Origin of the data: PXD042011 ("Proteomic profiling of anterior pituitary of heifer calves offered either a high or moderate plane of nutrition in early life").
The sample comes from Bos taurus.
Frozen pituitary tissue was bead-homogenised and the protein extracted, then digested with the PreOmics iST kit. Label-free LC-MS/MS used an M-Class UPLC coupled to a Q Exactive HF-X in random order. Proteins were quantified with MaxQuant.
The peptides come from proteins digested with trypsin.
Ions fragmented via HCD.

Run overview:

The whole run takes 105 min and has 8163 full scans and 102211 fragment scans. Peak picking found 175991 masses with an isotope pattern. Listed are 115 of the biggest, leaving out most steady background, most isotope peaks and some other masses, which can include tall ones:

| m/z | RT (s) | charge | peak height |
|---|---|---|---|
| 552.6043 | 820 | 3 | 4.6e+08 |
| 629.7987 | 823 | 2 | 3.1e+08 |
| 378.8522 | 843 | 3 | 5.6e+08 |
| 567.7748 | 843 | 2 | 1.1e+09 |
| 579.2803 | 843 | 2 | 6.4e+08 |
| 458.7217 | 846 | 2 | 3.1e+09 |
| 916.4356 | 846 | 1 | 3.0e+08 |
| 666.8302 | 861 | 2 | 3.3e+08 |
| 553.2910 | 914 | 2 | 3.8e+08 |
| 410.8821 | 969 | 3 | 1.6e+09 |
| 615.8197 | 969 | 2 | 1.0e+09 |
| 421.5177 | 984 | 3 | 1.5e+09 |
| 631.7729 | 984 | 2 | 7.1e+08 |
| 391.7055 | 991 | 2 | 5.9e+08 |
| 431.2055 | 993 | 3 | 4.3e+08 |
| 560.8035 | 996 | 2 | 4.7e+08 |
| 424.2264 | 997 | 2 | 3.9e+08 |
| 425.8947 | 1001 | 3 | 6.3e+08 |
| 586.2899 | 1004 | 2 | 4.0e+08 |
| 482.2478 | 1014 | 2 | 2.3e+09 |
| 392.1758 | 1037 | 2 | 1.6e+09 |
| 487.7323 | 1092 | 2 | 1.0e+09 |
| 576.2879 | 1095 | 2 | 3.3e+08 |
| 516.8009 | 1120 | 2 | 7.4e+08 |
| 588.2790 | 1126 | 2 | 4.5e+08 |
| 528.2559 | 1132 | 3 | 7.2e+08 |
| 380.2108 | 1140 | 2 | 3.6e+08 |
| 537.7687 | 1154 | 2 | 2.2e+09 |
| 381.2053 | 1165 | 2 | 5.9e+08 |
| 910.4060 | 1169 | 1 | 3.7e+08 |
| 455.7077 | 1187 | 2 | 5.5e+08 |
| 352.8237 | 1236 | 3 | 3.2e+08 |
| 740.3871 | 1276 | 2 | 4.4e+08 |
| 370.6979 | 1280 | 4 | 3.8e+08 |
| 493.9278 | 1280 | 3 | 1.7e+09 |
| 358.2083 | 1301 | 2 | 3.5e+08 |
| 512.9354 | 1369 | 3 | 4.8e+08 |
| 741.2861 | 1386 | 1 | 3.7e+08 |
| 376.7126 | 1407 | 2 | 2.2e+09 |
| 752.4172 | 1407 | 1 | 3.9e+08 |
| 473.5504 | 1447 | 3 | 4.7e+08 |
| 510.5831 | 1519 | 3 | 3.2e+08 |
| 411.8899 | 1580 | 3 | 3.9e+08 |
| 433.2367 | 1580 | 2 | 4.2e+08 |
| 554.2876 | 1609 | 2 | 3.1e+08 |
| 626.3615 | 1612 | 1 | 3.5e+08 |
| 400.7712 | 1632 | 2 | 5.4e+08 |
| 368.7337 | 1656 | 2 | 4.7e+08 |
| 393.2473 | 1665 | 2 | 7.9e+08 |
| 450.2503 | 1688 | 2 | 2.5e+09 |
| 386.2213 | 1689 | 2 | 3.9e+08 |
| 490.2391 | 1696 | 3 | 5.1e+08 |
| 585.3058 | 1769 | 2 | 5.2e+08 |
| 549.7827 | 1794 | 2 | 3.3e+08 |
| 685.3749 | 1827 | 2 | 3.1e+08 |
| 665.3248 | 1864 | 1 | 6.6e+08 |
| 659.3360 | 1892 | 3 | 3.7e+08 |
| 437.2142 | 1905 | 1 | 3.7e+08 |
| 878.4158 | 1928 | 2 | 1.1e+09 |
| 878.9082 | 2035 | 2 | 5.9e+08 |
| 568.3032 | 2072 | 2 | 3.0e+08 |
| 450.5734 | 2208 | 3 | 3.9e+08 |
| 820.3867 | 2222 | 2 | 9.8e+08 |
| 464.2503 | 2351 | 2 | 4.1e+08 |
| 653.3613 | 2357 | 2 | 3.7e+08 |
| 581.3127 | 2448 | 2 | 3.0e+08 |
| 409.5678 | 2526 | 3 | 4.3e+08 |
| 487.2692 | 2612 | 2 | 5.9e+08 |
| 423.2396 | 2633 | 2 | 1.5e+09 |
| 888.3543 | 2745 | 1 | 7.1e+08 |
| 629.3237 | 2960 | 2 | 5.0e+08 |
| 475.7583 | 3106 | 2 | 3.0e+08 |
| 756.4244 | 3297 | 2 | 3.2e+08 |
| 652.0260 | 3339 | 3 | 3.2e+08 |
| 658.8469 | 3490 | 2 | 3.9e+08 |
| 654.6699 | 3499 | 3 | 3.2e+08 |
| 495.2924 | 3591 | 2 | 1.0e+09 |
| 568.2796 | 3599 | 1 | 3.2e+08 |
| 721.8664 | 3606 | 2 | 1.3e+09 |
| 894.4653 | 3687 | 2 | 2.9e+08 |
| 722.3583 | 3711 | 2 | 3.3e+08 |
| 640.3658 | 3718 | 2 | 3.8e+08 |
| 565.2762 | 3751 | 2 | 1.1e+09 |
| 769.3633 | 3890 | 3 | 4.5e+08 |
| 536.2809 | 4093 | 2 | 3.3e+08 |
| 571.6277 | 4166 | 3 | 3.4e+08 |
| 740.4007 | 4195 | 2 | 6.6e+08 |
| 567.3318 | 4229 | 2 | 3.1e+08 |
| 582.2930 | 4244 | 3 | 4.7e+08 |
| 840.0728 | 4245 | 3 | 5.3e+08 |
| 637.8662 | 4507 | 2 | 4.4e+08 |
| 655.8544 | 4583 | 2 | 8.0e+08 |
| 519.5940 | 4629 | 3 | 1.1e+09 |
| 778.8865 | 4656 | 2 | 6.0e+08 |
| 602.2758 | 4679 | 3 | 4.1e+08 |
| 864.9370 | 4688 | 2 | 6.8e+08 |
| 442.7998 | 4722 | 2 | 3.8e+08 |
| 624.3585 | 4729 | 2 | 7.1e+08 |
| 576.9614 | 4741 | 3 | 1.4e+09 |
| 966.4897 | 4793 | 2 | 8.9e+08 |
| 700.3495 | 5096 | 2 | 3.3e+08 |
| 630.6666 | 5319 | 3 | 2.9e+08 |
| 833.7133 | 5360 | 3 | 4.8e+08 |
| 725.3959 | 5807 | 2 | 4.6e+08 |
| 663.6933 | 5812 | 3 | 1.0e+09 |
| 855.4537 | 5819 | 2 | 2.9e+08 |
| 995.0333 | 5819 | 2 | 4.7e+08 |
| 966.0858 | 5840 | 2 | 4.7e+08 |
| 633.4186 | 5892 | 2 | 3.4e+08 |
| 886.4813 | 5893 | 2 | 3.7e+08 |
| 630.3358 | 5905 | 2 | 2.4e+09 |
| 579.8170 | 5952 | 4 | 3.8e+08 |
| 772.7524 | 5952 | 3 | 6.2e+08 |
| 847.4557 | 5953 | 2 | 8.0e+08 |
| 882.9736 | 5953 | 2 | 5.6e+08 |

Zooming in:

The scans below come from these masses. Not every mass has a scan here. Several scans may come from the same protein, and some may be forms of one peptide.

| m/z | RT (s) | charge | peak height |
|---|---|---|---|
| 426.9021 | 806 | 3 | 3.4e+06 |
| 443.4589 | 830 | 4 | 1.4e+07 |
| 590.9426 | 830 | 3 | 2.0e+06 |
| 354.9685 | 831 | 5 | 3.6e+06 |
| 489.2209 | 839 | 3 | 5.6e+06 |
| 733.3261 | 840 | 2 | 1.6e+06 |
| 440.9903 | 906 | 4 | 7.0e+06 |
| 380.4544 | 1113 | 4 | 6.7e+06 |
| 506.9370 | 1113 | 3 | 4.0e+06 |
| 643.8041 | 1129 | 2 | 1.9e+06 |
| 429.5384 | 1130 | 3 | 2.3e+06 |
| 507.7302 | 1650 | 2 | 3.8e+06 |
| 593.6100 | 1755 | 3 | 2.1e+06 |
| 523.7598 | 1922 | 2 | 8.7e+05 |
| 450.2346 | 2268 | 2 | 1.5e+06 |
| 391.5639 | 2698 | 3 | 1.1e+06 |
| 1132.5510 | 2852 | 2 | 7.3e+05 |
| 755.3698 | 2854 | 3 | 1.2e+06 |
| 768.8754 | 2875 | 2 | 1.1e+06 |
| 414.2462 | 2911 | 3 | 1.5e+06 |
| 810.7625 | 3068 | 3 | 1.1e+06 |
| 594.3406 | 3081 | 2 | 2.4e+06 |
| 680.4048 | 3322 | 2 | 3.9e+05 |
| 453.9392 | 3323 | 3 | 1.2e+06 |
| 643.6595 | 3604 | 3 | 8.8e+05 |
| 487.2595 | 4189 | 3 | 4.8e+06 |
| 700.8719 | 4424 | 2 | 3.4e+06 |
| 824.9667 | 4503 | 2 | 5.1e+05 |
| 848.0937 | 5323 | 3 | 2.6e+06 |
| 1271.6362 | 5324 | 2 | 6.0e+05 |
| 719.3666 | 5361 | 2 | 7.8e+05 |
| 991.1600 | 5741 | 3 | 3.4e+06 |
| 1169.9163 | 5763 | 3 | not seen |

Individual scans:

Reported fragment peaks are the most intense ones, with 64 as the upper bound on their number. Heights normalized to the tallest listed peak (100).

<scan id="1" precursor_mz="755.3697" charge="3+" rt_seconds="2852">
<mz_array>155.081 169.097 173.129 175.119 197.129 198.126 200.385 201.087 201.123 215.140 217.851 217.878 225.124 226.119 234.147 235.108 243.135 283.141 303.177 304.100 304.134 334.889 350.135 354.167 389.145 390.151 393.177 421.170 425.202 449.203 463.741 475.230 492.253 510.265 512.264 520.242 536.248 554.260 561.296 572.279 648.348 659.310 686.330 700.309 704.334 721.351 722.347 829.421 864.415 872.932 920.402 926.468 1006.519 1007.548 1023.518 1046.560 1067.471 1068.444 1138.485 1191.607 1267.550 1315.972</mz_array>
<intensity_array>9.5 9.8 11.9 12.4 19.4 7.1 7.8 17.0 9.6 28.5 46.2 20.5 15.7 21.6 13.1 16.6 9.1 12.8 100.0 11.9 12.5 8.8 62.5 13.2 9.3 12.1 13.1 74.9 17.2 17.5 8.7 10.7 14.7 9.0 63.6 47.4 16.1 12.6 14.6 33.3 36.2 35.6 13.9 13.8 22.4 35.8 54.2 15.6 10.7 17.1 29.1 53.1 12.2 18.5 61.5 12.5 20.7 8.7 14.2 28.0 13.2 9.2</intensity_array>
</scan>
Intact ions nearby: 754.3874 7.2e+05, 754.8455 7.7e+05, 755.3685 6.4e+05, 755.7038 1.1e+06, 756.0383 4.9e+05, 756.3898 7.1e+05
Matched peaks:
175.119,y1
303.177,y2
475.230,y4
572.279,y5
659.310,y6
829.421,y8
926.468,y9
463.741,y9++
1023.518,y10
512.264,y10++
1191.607,y12
872.932,y18++
350.135,b3
421.170,b4
520.242,b5
554.260,y5-H2O
864.415,y18-NH3++
393.177,a4
155.081,internal GP
169.097,internal PA
173.129,internal IS-CO
197.129,internal VP
201.123,internal IS
226.119,internal PQ
235.108,internal YA
283.141,internal PQG
449.203,internal DYAV
Proposed sequence: ADYAVPQGPSSPAPPGISPGDQR [high]

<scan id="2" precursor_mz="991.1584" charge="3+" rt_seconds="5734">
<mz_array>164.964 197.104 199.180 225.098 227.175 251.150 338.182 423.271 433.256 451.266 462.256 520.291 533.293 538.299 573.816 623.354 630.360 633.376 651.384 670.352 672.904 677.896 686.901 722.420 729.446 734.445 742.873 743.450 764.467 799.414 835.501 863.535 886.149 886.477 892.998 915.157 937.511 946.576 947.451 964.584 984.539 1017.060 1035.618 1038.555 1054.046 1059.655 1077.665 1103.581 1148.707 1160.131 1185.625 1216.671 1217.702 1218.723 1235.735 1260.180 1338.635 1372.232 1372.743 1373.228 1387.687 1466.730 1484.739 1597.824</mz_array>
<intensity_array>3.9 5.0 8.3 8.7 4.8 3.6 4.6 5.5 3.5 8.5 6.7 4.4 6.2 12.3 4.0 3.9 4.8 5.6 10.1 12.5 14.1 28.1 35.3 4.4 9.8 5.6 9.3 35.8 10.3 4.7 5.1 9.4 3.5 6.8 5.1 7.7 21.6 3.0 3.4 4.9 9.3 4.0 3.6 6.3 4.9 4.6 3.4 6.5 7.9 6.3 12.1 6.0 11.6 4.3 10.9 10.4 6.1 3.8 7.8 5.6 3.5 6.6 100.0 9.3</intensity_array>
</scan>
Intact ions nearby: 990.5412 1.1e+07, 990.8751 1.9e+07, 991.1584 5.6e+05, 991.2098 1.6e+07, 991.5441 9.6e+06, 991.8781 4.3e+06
Matched peaks:
937.511,y8
Proposed sequence: NGDKPITFEVTVGNYGNEVDGLSRPHR [very low]

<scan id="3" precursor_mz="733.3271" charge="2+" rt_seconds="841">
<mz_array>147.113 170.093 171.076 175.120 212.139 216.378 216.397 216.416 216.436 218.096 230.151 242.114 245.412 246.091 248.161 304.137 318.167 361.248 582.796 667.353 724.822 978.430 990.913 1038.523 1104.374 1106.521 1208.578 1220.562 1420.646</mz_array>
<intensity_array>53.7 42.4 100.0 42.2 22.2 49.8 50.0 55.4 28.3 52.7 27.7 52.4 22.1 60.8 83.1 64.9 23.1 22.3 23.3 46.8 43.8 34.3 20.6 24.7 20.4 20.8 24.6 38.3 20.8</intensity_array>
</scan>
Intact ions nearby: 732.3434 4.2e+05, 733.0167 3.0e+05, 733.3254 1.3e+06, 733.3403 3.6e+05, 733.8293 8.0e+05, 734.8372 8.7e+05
Matched peaks:
147.113,y1
248.161,y2
361.248,y3
978.430,y8
1106.521,y9
1220.562,y10
246.091,b2
230.151,y2-H2O
218.096,a2
724.822,prec-NH3++
Proposed sequence: NMNKDDEEEITK [high]

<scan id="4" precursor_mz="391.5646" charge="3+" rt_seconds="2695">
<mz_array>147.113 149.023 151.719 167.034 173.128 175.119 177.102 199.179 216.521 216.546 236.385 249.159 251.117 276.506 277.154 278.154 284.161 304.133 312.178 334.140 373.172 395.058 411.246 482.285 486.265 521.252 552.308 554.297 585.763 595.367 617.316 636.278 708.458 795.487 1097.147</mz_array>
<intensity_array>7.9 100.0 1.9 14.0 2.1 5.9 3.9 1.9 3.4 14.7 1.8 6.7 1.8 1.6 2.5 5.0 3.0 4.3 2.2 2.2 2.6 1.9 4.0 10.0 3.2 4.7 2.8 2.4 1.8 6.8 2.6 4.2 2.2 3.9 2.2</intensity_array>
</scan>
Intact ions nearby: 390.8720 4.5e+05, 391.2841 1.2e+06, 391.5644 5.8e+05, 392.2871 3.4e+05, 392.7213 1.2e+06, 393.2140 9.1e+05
Matched peaks:
175.119,y1
312.178,y2
411.246,y3
482.285,y4
595.367,y5
708.458,y6
795.487,y7
277.154,b2
249.159,a2
Proposed sequence: LYTSLIAVHR [high]

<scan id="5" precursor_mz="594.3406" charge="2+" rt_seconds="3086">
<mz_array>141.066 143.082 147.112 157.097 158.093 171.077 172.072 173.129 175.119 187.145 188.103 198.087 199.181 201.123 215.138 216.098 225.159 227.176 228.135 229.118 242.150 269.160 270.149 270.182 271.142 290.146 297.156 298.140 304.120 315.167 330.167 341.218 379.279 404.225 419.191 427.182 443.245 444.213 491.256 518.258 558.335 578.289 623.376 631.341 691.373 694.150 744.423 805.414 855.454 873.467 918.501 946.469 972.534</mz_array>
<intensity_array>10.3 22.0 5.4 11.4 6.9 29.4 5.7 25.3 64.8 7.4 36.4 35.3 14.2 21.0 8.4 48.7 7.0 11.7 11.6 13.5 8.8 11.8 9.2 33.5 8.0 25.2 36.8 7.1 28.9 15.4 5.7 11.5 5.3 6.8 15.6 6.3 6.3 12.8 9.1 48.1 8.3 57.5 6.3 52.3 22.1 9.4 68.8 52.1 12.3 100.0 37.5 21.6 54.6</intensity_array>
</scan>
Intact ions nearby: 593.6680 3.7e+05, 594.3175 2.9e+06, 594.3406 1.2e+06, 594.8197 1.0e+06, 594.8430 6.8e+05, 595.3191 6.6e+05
Matched peaks:
175.119,y1
404.225,y4
491.256,y5
578.289,y6
691.373,y7
805.414,y8
918.501,y9
157.097,b2
270.182,b3
158.093,y1-NH3
341.218,internal ILN
Proposed sequence: GVILNISSATGR [high]
Looks chimeric with: NTVELLVEDR [z=2] - b2 216.098, y2 290.146, b3 315.167, y3 419.191, y4 518.258, y5 631.341, y6 744.423, y7 873.467, y8 972.534

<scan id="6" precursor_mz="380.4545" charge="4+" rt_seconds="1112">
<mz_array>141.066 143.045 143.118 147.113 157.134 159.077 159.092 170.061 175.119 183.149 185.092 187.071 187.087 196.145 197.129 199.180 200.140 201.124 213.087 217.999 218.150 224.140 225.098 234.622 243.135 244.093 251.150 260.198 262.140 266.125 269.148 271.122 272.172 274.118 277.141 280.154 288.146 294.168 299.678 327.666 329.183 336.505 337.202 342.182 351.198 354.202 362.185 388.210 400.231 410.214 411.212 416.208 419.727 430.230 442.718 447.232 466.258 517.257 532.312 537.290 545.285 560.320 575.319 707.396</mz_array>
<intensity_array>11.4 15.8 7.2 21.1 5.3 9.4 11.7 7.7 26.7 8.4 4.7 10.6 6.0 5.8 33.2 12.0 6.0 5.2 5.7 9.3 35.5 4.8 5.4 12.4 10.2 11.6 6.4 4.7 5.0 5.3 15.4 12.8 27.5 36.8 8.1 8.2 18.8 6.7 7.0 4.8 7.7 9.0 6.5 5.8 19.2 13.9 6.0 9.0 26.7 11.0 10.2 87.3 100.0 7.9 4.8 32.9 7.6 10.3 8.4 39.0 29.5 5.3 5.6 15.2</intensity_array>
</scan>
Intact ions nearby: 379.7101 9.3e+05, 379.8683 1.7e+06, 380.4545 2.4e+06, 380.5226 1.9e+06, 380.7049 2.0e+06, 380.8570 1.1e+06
Matched peaks:
175.119,y1
272.172,y2
400.231,y3
537.290,y4
269.148,y4++
707.396,y6
354.202,y6++
447.232,y8++
288.146,b2
416.208,b3
271.122,b2-NH3
388.210,a3
244.093,internal GEG
Proposed sequence: MRQPLGEGLHQPR [high]

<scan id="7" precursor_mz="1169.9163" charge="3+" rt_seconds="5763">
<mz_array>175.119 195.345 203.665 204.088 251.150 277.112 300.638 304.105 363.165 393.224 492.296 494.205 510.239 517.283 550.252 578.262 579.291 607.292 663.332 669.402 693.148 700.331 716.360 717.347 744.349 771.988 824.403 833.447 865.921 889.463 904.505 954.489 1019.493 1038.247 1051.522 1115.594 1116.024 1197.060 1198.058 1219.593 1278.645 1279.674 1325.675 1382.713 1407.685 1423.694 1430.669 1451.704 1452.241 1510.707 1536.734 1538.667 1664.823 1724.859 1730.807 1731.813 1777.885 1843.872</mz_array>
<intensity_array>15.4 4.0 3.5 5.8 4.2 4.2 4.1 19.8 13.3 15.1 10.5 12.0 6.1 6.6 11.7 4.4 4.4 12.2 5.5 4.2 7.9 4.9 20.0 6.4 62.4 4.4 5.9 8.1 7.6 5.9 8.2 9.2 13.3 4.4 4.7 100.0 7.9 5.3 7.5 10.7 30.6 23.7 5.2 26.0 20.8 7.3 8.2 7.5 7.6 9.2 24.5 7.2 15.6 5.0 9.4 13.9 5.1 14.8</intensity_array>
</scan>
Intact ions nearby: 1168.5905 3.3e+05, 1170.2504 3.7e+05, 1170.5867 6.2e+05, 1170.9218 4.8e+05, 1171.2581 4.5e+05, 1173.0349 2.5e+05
Matched peaks:
175.119,y1
393.224,y3
492.296,y4
833.447,y7
904.505,y8
1115.594,y10
1278.645,y11
1407.685,y12
1536.734,y13
1664.823,y14
889.463,y15++
1382.713,y24++
363.165,b3
494.205,b4
607.292,b5
744.349,b6
954.489,b8
1430.669,b12
1730.807,b15
865.921,b15++
1843.872,b16
1197.060,b20++
824.403,y14-NH3++
1325.675,y23-NH3++
579.291,a5
251.150,internal LH
550.252,internal KEEY
1731.813,b15 13C
Proposed sequence: FSQMLHPIFEEASNVIKEEYPNANQVVFAR [high]

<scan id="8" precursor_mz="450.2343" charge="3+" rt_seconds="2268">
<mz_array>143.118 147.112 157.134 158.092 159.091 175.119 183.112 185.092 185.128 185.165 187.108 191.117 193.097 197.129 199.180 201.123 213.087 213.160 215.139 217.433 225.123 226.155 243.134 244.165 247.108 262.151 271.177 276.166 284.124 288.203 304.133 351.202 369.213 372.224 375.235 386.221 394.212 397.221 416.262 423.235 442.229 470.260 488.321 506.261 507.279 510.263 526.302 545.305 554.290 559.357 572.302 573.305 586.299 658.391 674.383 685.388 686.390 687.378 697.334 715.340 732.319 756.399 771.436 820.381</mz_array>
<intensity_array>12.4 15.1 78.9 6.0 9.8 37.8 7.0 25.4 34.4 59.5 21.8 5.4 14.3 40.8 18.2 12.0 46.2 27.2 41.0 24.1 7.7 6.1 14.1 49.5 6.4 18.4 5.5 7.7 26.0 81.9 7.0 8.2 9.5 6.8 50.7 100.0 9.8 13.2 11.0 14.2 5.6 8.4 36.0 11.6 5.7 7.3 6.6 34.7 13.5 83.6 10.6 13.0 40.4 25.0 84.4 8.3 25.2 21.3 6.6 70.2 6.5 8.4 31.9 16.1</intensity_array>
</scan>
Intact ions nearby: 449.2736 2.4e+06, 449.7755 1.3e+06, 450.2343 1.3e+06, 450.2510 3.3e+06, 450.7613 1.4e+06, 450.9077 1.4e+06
Matched peaks: no ion series assigned
Proposed sequence: no peptide assigned
Several fragments fit a peptide of similar m/z: GAPDAILSR [z=2] - y1 175.119, y2 262.151, y3 375.235, y4 488.321, y5 559.357, y6 674.383, y7 771.436

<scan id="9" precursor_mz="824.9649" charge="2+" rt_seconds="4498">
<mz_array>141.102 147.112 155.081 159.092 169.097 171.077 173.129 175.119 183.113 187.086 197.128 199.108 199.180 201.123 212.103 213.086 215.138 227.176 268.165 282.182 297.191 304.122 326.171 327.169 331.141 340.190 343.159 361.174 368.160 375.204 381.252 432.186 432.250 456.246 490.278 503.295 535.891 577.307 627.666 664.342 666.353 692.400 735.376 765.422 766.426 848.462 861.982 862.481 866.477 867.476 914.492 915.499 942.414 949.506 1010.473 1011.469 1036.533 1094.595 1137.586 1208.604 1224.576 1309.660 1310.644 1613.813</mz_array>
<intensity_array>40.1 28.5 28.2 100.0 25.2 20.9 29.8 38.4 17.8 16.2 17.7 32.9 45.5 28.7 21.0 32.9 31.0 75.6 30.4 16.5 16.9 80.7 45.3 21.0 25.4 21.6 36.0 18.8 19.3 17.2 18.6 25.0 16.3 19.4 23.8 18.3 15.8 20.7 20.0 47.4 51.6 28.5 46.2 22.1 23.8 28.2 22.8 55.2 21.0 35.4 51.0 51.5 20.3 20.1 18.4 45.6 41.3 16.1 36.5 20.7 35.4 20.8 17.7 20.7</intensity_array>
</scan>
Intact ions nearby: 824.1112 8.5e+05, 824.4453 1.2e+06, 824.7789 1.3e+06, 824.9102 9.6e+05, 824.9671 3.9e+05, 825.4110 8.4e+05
Matched peaks:
175.119,y1
490.278,y4
577.307,y5
664.342,y6
735.376,y7
848.462,y8
949.506,y9
1036.533,y10
1137.586,y11
1208.604,y12
1309.660,y13
227.176,b2
199.180,a2
343.159,internal ASSP
Proposed sequence: LLLTATSTLASSPAFR [high]

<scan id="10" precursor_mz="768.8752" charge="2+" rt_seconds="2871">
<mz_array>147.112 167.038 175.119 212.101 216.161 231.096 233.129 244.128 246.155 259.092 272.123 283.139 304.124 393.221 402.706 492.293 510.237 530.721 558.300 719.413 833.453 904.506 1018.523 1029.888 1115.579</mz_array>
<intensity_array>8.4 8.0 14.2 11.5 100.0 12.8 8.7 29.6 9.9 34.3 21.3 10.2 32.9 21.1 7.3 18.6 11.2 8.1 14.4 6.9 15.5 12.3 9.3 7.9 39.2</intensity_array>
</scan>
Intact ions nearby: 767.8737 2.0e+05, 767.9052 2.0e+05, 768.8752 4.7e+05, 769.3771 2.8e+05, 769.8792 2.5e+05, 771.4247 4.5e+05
Against scan 7, this peptide measures about 1970.99 Da lighter. Shared peaks include that scan's y1, y3, y4, y7, y8 and y10.
Matched peaks:
175.119,y1
246.155,y2
393.221,y3
492.293,y4
719.413,y6
833.453,y7
904.506,y8
1018.523,y9
1115.579,y10
558.300,y10++
259.092,b2
231.096,a2
212.101,internal PN
283.139,internal PNA
Proposed sequence: EEYPNANQVVFAR [high]

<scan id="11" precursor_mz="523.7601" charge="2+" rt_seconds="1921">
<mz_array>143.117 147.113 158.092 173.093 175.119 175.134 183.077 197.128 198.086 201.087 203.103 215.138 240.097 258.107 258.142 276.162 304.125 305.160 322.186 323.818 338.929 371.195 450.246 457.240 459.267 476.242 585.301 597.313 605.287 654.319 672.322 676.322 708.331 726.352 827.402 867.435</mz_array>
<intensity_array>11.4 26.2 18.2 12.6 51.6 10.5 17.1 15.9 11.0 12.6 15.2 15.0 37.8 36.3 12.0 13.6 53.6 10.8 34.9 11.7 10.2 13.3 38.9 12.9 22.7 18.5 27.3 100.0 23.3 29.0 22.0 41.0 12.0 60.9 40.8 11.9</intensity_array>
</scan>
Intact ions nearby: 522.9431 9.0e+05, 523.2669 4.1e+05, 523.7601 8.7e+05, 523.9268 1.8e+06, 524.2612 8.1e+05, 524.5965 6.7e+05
Matched peaks:
175.119,y1
276.162,y2
476.242,y4
605.287,y5
676.322,y6
201.087,b2
258.107,b3
371.195,b4
158.092,y1-NH3
183.077,b2-H2O
240.097,b3-H2O
173.093,a2
258.142,internal SGL
Proposed sequence: (ac)-ASGLAEAETR [high]

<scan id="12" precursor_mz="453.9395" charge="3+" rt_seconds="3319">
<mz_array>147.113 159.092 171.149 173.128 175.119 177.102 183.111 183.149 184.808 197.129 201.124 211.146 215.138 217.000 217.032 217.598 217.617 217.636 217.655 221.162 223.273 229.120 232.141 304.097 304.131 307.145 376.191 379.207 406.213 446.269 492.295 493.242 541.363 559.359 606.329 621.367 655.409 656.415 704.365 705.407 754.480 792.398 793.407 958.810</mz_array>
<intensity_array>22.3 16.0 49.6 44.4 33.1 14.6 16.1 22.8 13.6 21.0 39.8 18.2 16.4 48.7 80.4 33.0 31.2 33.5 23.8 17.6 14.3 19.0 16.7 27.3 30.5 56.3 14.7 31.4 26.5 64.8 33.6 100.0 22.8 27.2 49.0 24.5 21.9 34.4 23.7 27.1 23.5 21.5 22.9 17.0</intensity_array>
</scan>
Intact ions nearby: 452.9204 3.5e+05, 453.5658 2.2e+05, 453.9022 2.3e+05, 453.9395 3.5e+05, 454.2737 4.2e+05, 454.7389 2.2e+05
Matched peaks:
147.113,y1
307.145,y2
406.213,y3
493.242,y4
606.329,y5
705.407,y6
541.363,b5
655.409,b6
754.480,b7
Proposed sequence: KLISVNVLSVC(cam)K [high]

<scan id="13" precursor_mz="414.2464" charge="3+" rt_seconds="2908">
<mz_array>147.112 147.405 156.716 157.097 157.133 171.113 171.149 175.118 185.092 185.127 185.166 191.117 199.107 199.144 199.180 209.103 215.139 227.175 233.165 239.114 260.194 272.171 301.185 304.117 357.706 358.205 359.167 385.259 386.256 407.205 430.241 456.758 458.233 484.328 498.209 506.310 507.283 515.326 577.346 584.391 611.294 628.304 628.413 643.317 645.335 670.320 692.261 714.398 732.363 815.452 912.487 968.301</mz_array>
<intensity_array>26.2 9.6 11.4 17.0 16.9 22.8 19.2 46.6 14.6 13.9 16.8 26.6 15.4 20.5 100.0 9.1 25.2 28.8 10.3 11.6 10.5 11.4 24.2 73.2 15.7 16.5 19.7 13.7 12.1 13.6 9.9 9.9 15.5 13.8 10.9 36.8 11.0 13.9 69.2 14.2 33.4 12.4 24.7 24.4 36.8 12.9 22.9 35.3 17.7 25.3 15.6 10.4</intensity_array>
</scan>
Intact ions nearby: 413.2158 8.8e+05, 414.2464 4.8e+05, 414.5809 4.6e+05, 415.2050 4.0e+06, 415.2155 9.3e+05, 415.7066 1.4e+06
Matched peaks:
175.118,y1
506.310,y4
577.346,y5
714.398,y6
357.706,y6++
815.452,y7
456.758,y8++
507.283,y9++
227.175,b2
199.180,a2
407.205,internal PTHA
358.205,y6++ 13C
Proposed sequence: LLTPTHAFLAR with an M+1 precursor [fairly high]

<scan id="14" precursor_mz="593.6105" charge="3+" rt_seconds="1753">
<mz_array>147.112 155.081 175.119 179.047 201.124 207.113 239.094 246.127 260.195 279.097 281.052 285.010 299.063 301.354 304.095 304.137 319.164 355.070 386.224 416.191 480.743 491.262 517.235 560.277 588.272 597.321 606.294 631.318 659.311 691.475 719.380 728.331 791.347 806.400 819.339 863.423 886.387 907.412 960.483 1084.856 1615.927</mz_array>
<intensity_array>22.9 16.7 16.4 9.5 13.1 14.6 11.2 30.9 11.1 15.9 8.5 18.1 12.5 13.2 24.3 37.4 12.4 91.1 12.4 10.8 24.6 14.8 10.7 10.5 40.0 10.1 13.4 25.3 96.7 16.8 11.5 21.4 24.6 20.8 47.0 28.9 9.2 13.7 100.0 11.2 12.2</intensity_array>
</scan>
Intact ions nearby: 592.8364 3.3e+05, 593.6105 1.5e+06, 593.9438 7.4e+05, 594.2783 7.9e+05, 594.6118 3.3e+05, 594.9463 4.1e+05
Matched peaks:
147.112,y1
260.195,y2
491.262,y4
606.294,y5
719.380,y6
806.400,y7
863.423,y8
960.483,y9
480.743,y9++
416.191,b4
517.235,b5
588.272,b6
659.311,b7
819.339,b8
560.277,a6
631.318,a7
791.347,a8
155.081,internal PG
201.124,internal SL
Proposed sequence: GRSDTAAC(cam)PGSLDC(cam)ALK [high]

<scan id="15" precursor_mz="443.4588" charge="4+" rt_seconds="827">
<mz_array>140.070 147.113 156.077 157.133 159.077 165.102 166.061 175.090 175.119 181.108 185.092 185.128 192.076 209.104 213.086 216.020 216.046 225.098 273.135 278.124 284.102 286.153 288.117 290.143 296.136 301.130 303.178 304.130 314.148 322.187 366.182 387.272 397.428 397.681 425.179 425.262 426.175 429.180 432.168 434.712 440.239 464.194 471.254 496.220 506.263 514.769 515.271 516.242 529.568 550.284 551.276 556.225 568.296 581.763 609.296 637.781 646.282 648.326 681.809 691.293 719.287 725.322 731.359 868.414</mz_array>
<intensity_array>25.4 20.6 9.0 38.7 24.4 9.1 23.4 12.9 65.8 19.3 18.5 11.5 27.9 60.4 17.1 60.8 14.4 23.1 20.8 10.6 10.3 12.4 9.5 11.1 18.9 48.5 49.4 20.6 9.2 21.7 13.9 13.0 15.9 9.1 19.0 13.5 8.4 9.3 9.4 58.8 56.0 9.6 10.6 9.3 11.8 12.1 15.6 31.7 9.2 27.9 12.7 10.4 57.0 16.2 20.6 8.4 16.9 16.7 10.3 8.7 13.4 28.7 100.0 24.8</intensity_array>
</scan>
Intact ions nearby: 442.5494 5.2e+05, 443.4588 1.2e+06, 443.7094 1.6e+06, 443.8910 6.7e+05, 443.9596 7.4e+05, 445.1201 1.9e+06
Matched peaks:
175.119,y1
303.178,y2
440.239,y3
568.296,y4
731.359,y5
366.182,y5++
868.414,y6
434.712,y6++
290.143,y6+++
516.242,y7++
581.763,y8++
646.282,y9++
681.809,y10++
725.322,y11++
529.568,y12+++
397.428,y12++++
185.128,b2
322.187,b3
609.296,b6
286.153,y2-NH3
550.284,y4-H2O
551.276,y4-NH3
637.781,y9-NH3++
157.133,a2
159.077,internal SA
181.108,internal AH-CO
209.104,internal AH
225.098,internal HS
273.135,internal YH-CO
278.124,internal AHS-H2O
288.117,internal SAE
296.136,internal AHS
301.130,internal YH
425.179,internal HSAE
432.168,internal MYH
464.194,internal YHY
397.681,y12++++ 13C
Proposed sequence: LAHSAEMYHYQHQR [high]

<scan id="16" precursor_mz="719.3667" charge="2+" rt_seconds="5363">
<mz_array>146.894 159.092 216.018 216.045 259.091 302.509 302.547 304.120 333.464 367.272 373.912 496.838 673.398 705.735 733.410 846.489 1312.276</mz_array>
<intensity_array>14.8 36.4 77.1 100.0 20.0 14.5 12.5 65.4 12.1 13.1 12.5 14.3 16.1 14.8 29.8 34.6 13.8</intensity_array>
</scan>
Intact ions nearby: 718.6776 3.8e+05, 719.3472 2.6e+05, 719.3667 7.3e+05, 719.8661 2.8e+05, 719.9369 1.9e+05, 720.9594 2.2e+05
Matched peaks:
733.410,y7
846.489,y8
259.091,b2
159.092,imm W
Proposed sequence: EEFWLGLDTLSK [fairly high]

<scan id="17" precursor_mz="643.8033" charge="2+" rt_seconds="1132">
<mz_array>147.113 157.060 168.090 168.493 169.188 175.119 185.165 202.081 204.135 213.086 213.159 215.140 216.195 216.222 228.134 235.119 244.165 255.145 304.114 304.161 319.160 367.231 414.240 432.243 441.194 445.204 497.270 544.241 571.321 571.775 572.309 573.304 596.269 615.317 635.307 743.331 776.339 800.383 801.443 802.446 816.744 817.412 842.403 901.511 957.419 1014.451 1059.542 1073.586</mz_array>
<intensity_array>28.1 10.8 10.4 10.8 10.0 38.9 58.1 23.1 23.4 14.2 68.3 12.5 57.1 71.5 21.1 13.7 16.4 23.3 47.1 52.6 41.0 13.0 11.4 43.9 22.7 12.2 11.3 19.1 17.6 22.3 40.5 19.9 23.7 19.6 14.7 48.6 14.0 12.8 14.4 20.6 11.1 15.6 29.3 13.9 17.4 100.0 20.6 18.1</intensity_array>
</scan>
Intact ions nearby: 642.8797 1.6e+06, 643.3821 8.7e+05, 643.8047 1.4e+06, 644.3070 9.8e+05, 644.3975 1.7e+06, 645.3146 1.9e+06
Matched peaks:
175.119,y1
304.161,y2
596.269,y4
743.331,y5
842.403,y6
1014.451,y8
571.775,y9++
445.204,b5
255.145,b3-H2O
Proposed sequence: GSKGDVFYEER [high]

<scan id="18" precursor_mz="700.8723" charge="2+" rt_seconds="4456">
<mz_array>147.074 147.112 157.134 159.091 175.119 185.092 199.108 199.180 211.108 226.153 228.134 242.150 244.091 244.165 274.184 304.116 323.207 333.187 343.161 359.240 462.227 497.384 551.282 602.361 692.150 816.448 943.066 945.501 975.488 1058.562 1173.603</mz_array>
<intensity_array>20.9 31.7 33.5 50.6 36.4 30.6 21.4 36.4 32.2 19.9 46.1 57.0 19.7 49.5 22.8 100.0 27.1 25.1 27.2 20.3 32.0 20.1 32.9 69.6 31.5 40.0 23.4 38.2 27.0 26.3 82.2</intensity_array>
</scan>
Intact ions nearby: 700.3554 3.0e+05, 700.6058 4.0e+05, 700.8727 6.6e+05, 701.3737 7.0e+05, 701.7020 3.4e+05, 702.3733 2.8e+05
Matched peaks:
175.119,y1
333.187,y3
462.227,y4
816.448,y7
945.501,y8
1173.603,y10
228.134,b2
343.161,b3
211.108,b2-NH3
Proposed sequence: VQDLEQLIESAR [high]

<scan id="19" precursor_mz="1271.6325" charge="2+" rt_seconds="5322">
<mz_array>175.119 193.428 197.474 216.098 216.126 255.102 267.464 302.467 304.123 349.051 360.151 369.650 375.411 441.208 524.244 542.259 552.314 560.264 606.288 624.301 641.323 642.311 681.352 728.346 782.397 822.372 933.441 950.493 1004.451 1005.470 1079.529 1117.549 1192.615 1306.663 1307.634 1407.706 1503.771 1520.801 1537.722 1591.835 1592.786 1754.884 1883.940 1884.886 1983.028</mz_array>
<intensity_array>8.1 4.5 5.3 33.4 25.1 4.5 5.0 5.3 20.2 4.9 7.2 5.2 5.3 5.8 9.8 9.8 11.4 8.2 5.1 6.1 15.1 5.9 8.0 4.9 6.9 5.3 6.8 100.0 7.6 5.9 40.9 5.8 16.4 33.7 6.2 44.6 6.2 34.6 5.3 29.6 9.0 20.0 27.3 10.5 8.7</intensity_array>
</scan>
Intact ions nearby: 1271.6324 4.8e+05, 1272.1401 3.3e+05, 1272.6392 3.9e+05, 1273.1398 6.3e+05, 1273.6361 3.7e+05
Matched peaks:
175.119,y1
552.314,y4
681.352,y5
782.397,y6
950.493,y8
1079.529,y9
1192.615,y10
1306.663,y11
1407.706,y12
1520.801,y13
1591.835,y14
1754.884,y15
1883.940,y16
1983.028,y17
560.264,b6
1592.786,b15
1503.771,y13-NH3
441.208,b5-H2O
542.259,b6-H2O
641.323,b7-H2O
642.311,b7-NH3
933.441,b9-H2O
1004.451,b10-H2O
1005.470,b10-NH3
1117.549,b11-H2O
216.098,internal NT
360.151,internal SGNT
Proposed sequence: TVSGNTVEYALTNLEPATEYTLR [high]

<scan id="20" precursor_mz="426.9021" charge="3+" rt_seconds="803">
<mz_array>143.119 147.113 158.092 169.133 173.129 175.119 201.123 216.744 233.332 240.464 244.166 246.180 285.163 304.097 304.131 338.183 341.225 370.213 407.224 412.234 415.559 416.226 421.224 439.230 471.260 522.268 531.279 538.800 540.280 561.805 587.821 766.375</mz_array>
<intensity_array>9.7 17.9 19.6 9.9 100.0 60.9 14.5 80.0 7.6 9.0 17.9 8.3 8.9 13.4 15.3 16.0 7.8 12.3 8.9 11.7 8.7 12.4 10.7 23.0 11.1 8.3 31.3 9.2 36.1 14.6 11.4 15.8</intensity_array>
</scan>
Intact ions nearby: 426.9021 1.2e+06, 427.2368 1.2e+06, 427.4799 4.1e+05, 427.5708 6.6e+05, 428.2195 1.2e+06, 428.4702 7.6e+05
Matched peaks:
175.119,y1
338.183,y2
439.230,y3
540.280,y4
766.375,y6
201.123,b2
370.213,b6++
471.260,b8++
158.092,y1-NH3
522.268,y4-H2O
531.279,y8-NH3++
587.821,y9-NH3++
173.129,a2
421.224,prec-NH3+++
Proposed sequence: SLRRPETTYR [high]

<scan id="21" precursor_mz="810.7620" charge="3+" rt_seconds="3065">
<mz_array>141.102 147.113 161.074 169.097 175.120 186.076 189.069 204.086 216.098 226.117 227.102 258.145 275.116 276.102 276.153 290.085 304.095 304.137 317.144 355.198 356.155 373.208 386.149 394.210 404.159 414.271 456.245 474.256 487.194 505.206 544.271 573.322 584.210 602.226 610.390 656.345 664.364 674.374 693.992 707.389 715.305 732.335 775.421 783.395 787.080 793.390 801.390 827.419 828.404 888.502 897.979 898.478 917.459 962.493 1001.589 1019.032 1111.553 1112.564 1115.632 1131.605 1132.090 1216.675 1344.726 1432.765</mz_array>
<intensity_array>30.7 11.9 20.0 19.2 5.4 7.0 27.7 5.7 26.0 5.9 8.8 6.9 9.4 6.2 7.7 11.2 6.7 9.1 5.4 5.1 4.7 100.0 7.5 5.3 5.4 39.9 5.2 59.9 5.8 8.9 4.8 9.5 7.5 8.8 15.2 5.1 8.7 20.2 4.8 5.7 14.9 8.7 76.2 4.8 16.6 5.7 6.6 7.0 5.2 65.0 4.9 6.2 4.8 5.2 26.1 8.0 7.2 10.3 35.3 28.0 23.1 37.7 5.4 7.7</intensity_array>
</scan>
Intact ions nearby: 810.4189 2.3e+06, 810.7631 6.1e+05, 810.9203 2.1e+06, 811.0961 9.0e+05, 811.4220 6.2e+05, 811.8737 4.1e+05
Matched peaks:
175.120,y1
674.374,y6
775.421,y7
656.345,y13++
897.979,y17++
962.493,y18++
1019.032,y19++
1131.605,y21++
787.080,y22+++
169.097,b2
394.210,b4
544.271,y5-NH3
141.102,a2
258.145,internal GLS
898.478,y17++ 13C
Proposed sequence: APPQLEAQQRPPEAAATLGLSER [fairly high]

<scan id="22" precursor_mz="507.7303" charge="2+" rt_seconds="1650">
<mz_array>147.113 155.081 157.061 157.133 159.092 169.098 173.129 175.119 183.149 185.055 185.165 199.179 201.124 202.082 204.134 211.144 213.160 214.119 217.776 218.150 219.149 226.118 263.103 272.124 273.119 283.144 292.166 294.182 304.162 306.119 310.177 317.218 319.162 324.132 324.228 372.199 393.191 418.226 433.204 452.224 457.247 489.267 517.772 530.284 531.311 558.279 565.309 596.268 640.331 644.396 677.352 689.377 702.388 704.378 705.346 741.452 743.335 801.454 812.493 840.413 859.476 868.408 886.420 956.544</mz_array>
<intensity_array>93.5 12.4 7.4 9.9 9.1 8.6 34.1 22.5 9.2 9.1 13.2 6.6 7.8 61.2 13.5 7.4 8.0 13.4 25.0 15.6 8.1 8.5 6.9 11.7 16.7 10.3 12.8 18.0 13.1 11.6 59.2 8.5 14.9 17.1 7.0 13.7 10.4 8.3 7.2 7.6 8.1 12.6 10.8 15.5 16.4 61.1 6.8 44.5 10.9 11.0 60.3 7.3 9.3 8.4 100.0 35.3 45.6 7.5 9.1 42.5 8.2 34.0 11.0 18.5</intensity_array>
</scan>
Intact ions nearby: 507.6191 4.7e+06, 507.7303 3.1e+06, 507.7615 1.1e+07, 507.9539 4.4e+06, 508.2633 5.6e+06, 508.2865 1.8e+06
Against scan 17, the neutral mass is about 272.15 Da lighter. Shared peaks include that scan's y1, y2, y4 and y5.
Matched peaks:
175.119,y1
304.162,y2
433.204,y3
596.268,y4
743.335,y5
272.124,b3
Proposed sequence: GDVFYEER [fairly high]
Looks chimeric with: SNAPILVDGK [z=2] - y1 147.113, b2 202.082, y2 204.134, b3 273.119, y3 319.162, y4 418.226, y5 531.311, y6 644.396, y7 741.452, y8 812.493

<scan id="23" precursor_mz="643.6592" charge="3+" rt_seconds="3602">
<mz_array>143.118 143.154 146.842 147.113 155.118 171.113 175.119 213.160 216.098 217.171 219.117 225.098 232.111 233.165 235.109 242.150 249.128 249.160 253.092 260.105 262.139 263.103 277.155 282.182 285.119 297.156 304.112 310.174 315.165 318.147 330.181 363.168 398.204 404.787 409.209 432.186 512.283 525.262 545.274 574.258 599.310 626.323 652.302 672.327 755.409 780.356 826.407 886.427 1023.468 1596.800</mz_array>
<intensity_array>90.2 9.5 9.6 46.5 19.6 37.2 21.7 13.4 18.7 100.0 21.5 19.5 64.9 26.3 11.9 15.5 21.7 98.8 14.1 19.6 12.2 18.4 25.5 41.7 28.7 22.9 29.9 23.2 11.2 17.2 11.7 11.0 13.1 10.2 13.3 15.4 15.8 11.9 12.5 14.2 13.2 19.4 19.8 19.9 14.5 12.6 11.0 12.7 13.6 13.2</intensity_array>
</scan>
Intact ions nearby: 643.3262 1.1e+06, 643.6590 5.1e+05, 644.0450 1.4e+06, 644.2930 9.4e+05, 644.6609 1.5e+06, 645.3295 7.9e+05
Matched peaks: no ion series assigned
Proposed sequence: no confident match

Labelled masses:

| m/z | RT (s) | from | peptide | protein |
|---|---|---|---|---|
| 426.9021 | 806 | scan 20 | SLRRPETTYR | TNC |
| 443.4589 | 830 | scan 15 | LAHSAEMYHYQHQR | NPDC1 |
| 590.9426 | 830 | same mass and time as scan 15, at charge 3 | LAHSAEMYHYQHQR | NPDC1 |
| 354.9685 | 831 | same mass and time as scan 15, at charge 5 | LAHSAEMYHYQHQR | NPDC1 |
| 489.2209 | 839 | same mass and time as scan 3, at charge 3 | NMNKDDEEEITK | TNC |
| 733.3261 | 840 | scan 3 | NMNKDDEEEITK | TNC |
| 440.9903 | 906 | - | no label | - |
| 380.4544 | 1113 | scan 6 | MRQPLGEGLHQPR | NPDC1 |
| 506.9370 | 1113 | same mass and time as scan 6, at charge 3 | MRQPLGEGLHQPR | NPDC1 |
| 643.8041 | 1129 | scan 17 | GSKGDVFYEER | HEBP1 |
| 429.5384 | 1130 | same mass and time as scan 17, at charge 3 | GSKGDVFYEER | HEBP1 |
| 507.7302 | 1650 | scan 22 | GDVFYEER | HEBP1 |
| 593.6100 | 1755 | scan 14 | GRSDTAAC(cam)PGSLDC(cam)ALK | NPDC1 |
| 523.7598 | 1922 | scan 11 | (ac)-ASGLAEAETR | SGSM1 |
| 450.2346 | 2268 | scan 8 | no label | - |
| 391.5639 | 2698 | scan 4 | LYTSLIAVHR | BBS5 |
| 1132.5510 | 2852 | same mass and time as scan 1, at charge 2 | ADYAVPQGPSSPAPPGISPGDQR | NPDC1 |
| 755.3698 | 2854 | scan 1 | ADYAVPQGPSSPAPPGISPGDQR | NPDC1 |
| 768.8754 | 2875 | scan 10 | EEYPNANQVVFAR | ERP44 |
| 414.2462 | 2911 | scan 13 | LLTPTHAFLAR with an M+1 precursor | - |
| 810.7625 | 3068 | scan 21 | APPQLEAQQRPPEAAATLGLSER | NPDC1 |
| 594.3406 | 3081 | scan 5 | GVILNISSATGR | HSD17B12 |
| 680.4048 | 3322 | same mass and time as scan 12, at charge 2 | KLISVNVLSVC(cam)K | HSD17B12 |
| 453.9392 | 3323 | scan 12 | KLISVNVLSVC(cam)K | HSD17B12 |
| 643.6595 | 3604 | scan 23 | no label | - |
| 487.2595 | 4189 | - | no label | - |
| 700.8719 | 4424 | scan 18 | VQDLEQLIESAR | SGSM1 |
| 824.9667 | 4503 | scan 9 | LLLTATSTLASSPAFR | NAGLU |
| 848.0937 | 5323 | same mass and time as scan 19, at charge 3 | TVSGNTVEYALTNLEPATEYTLR | TNC |
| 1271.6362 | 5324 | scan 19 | TVSGNTVEYALTNLEPATEYTLR | TNC |
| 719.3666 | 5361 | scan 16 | EEFWLGLDTLSK | TNC |
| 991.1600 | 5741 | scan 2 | NGDKPITFEVTVGNYGNEVDGLSRPHR (only a guess) | - |
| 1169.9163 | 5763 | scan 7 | FSQMLHPIFEEASNVIKEEYPNANQVVFAR | ERP44 |

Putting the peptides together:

- Scans 1, 6, 14, 15 and 21: 5 peptides of Neural proliferation, differentiation and control 1 (NPDC1, A0AAA9TY96). These scans cover residues 35-51, 82-94, 118-140 and 223-259 of its 324 residues.
- Scans 3, 16, 19 and 20: 4 peptides of Tenascin (TNC, F1MRZ6). These scans cover residues 748-769, 2027-2049 and 2235-2246 of its 2384 residues.
- Scans 5 and 12: 2 peptides of Very-long-chain 3-oxoacyl-CoA reductase (HSD17B12, F6RBM0). These scans cover residues 214-225 and 240-251 of its 370 residues.
- Scans 7 and 10: 2 peptides of Endoplasmic reticulum resident protein 44 (ERP44, Q3T0L2). These scans cover residues 60-89 of its 406 residues.
- Scans 11 and 18: 2 peptides of Small G protein signaling modulator 1 (SGSM1, A0A3Q1MVQ9). These scans cover residues 2-11 and 91-102 of its 1149 residues.
- Scans 17 and 22: 2 peptides of Heme-binding protein 1 (HEBP1, Q148C9). These scans cover residues 24-34 of its 191 residues.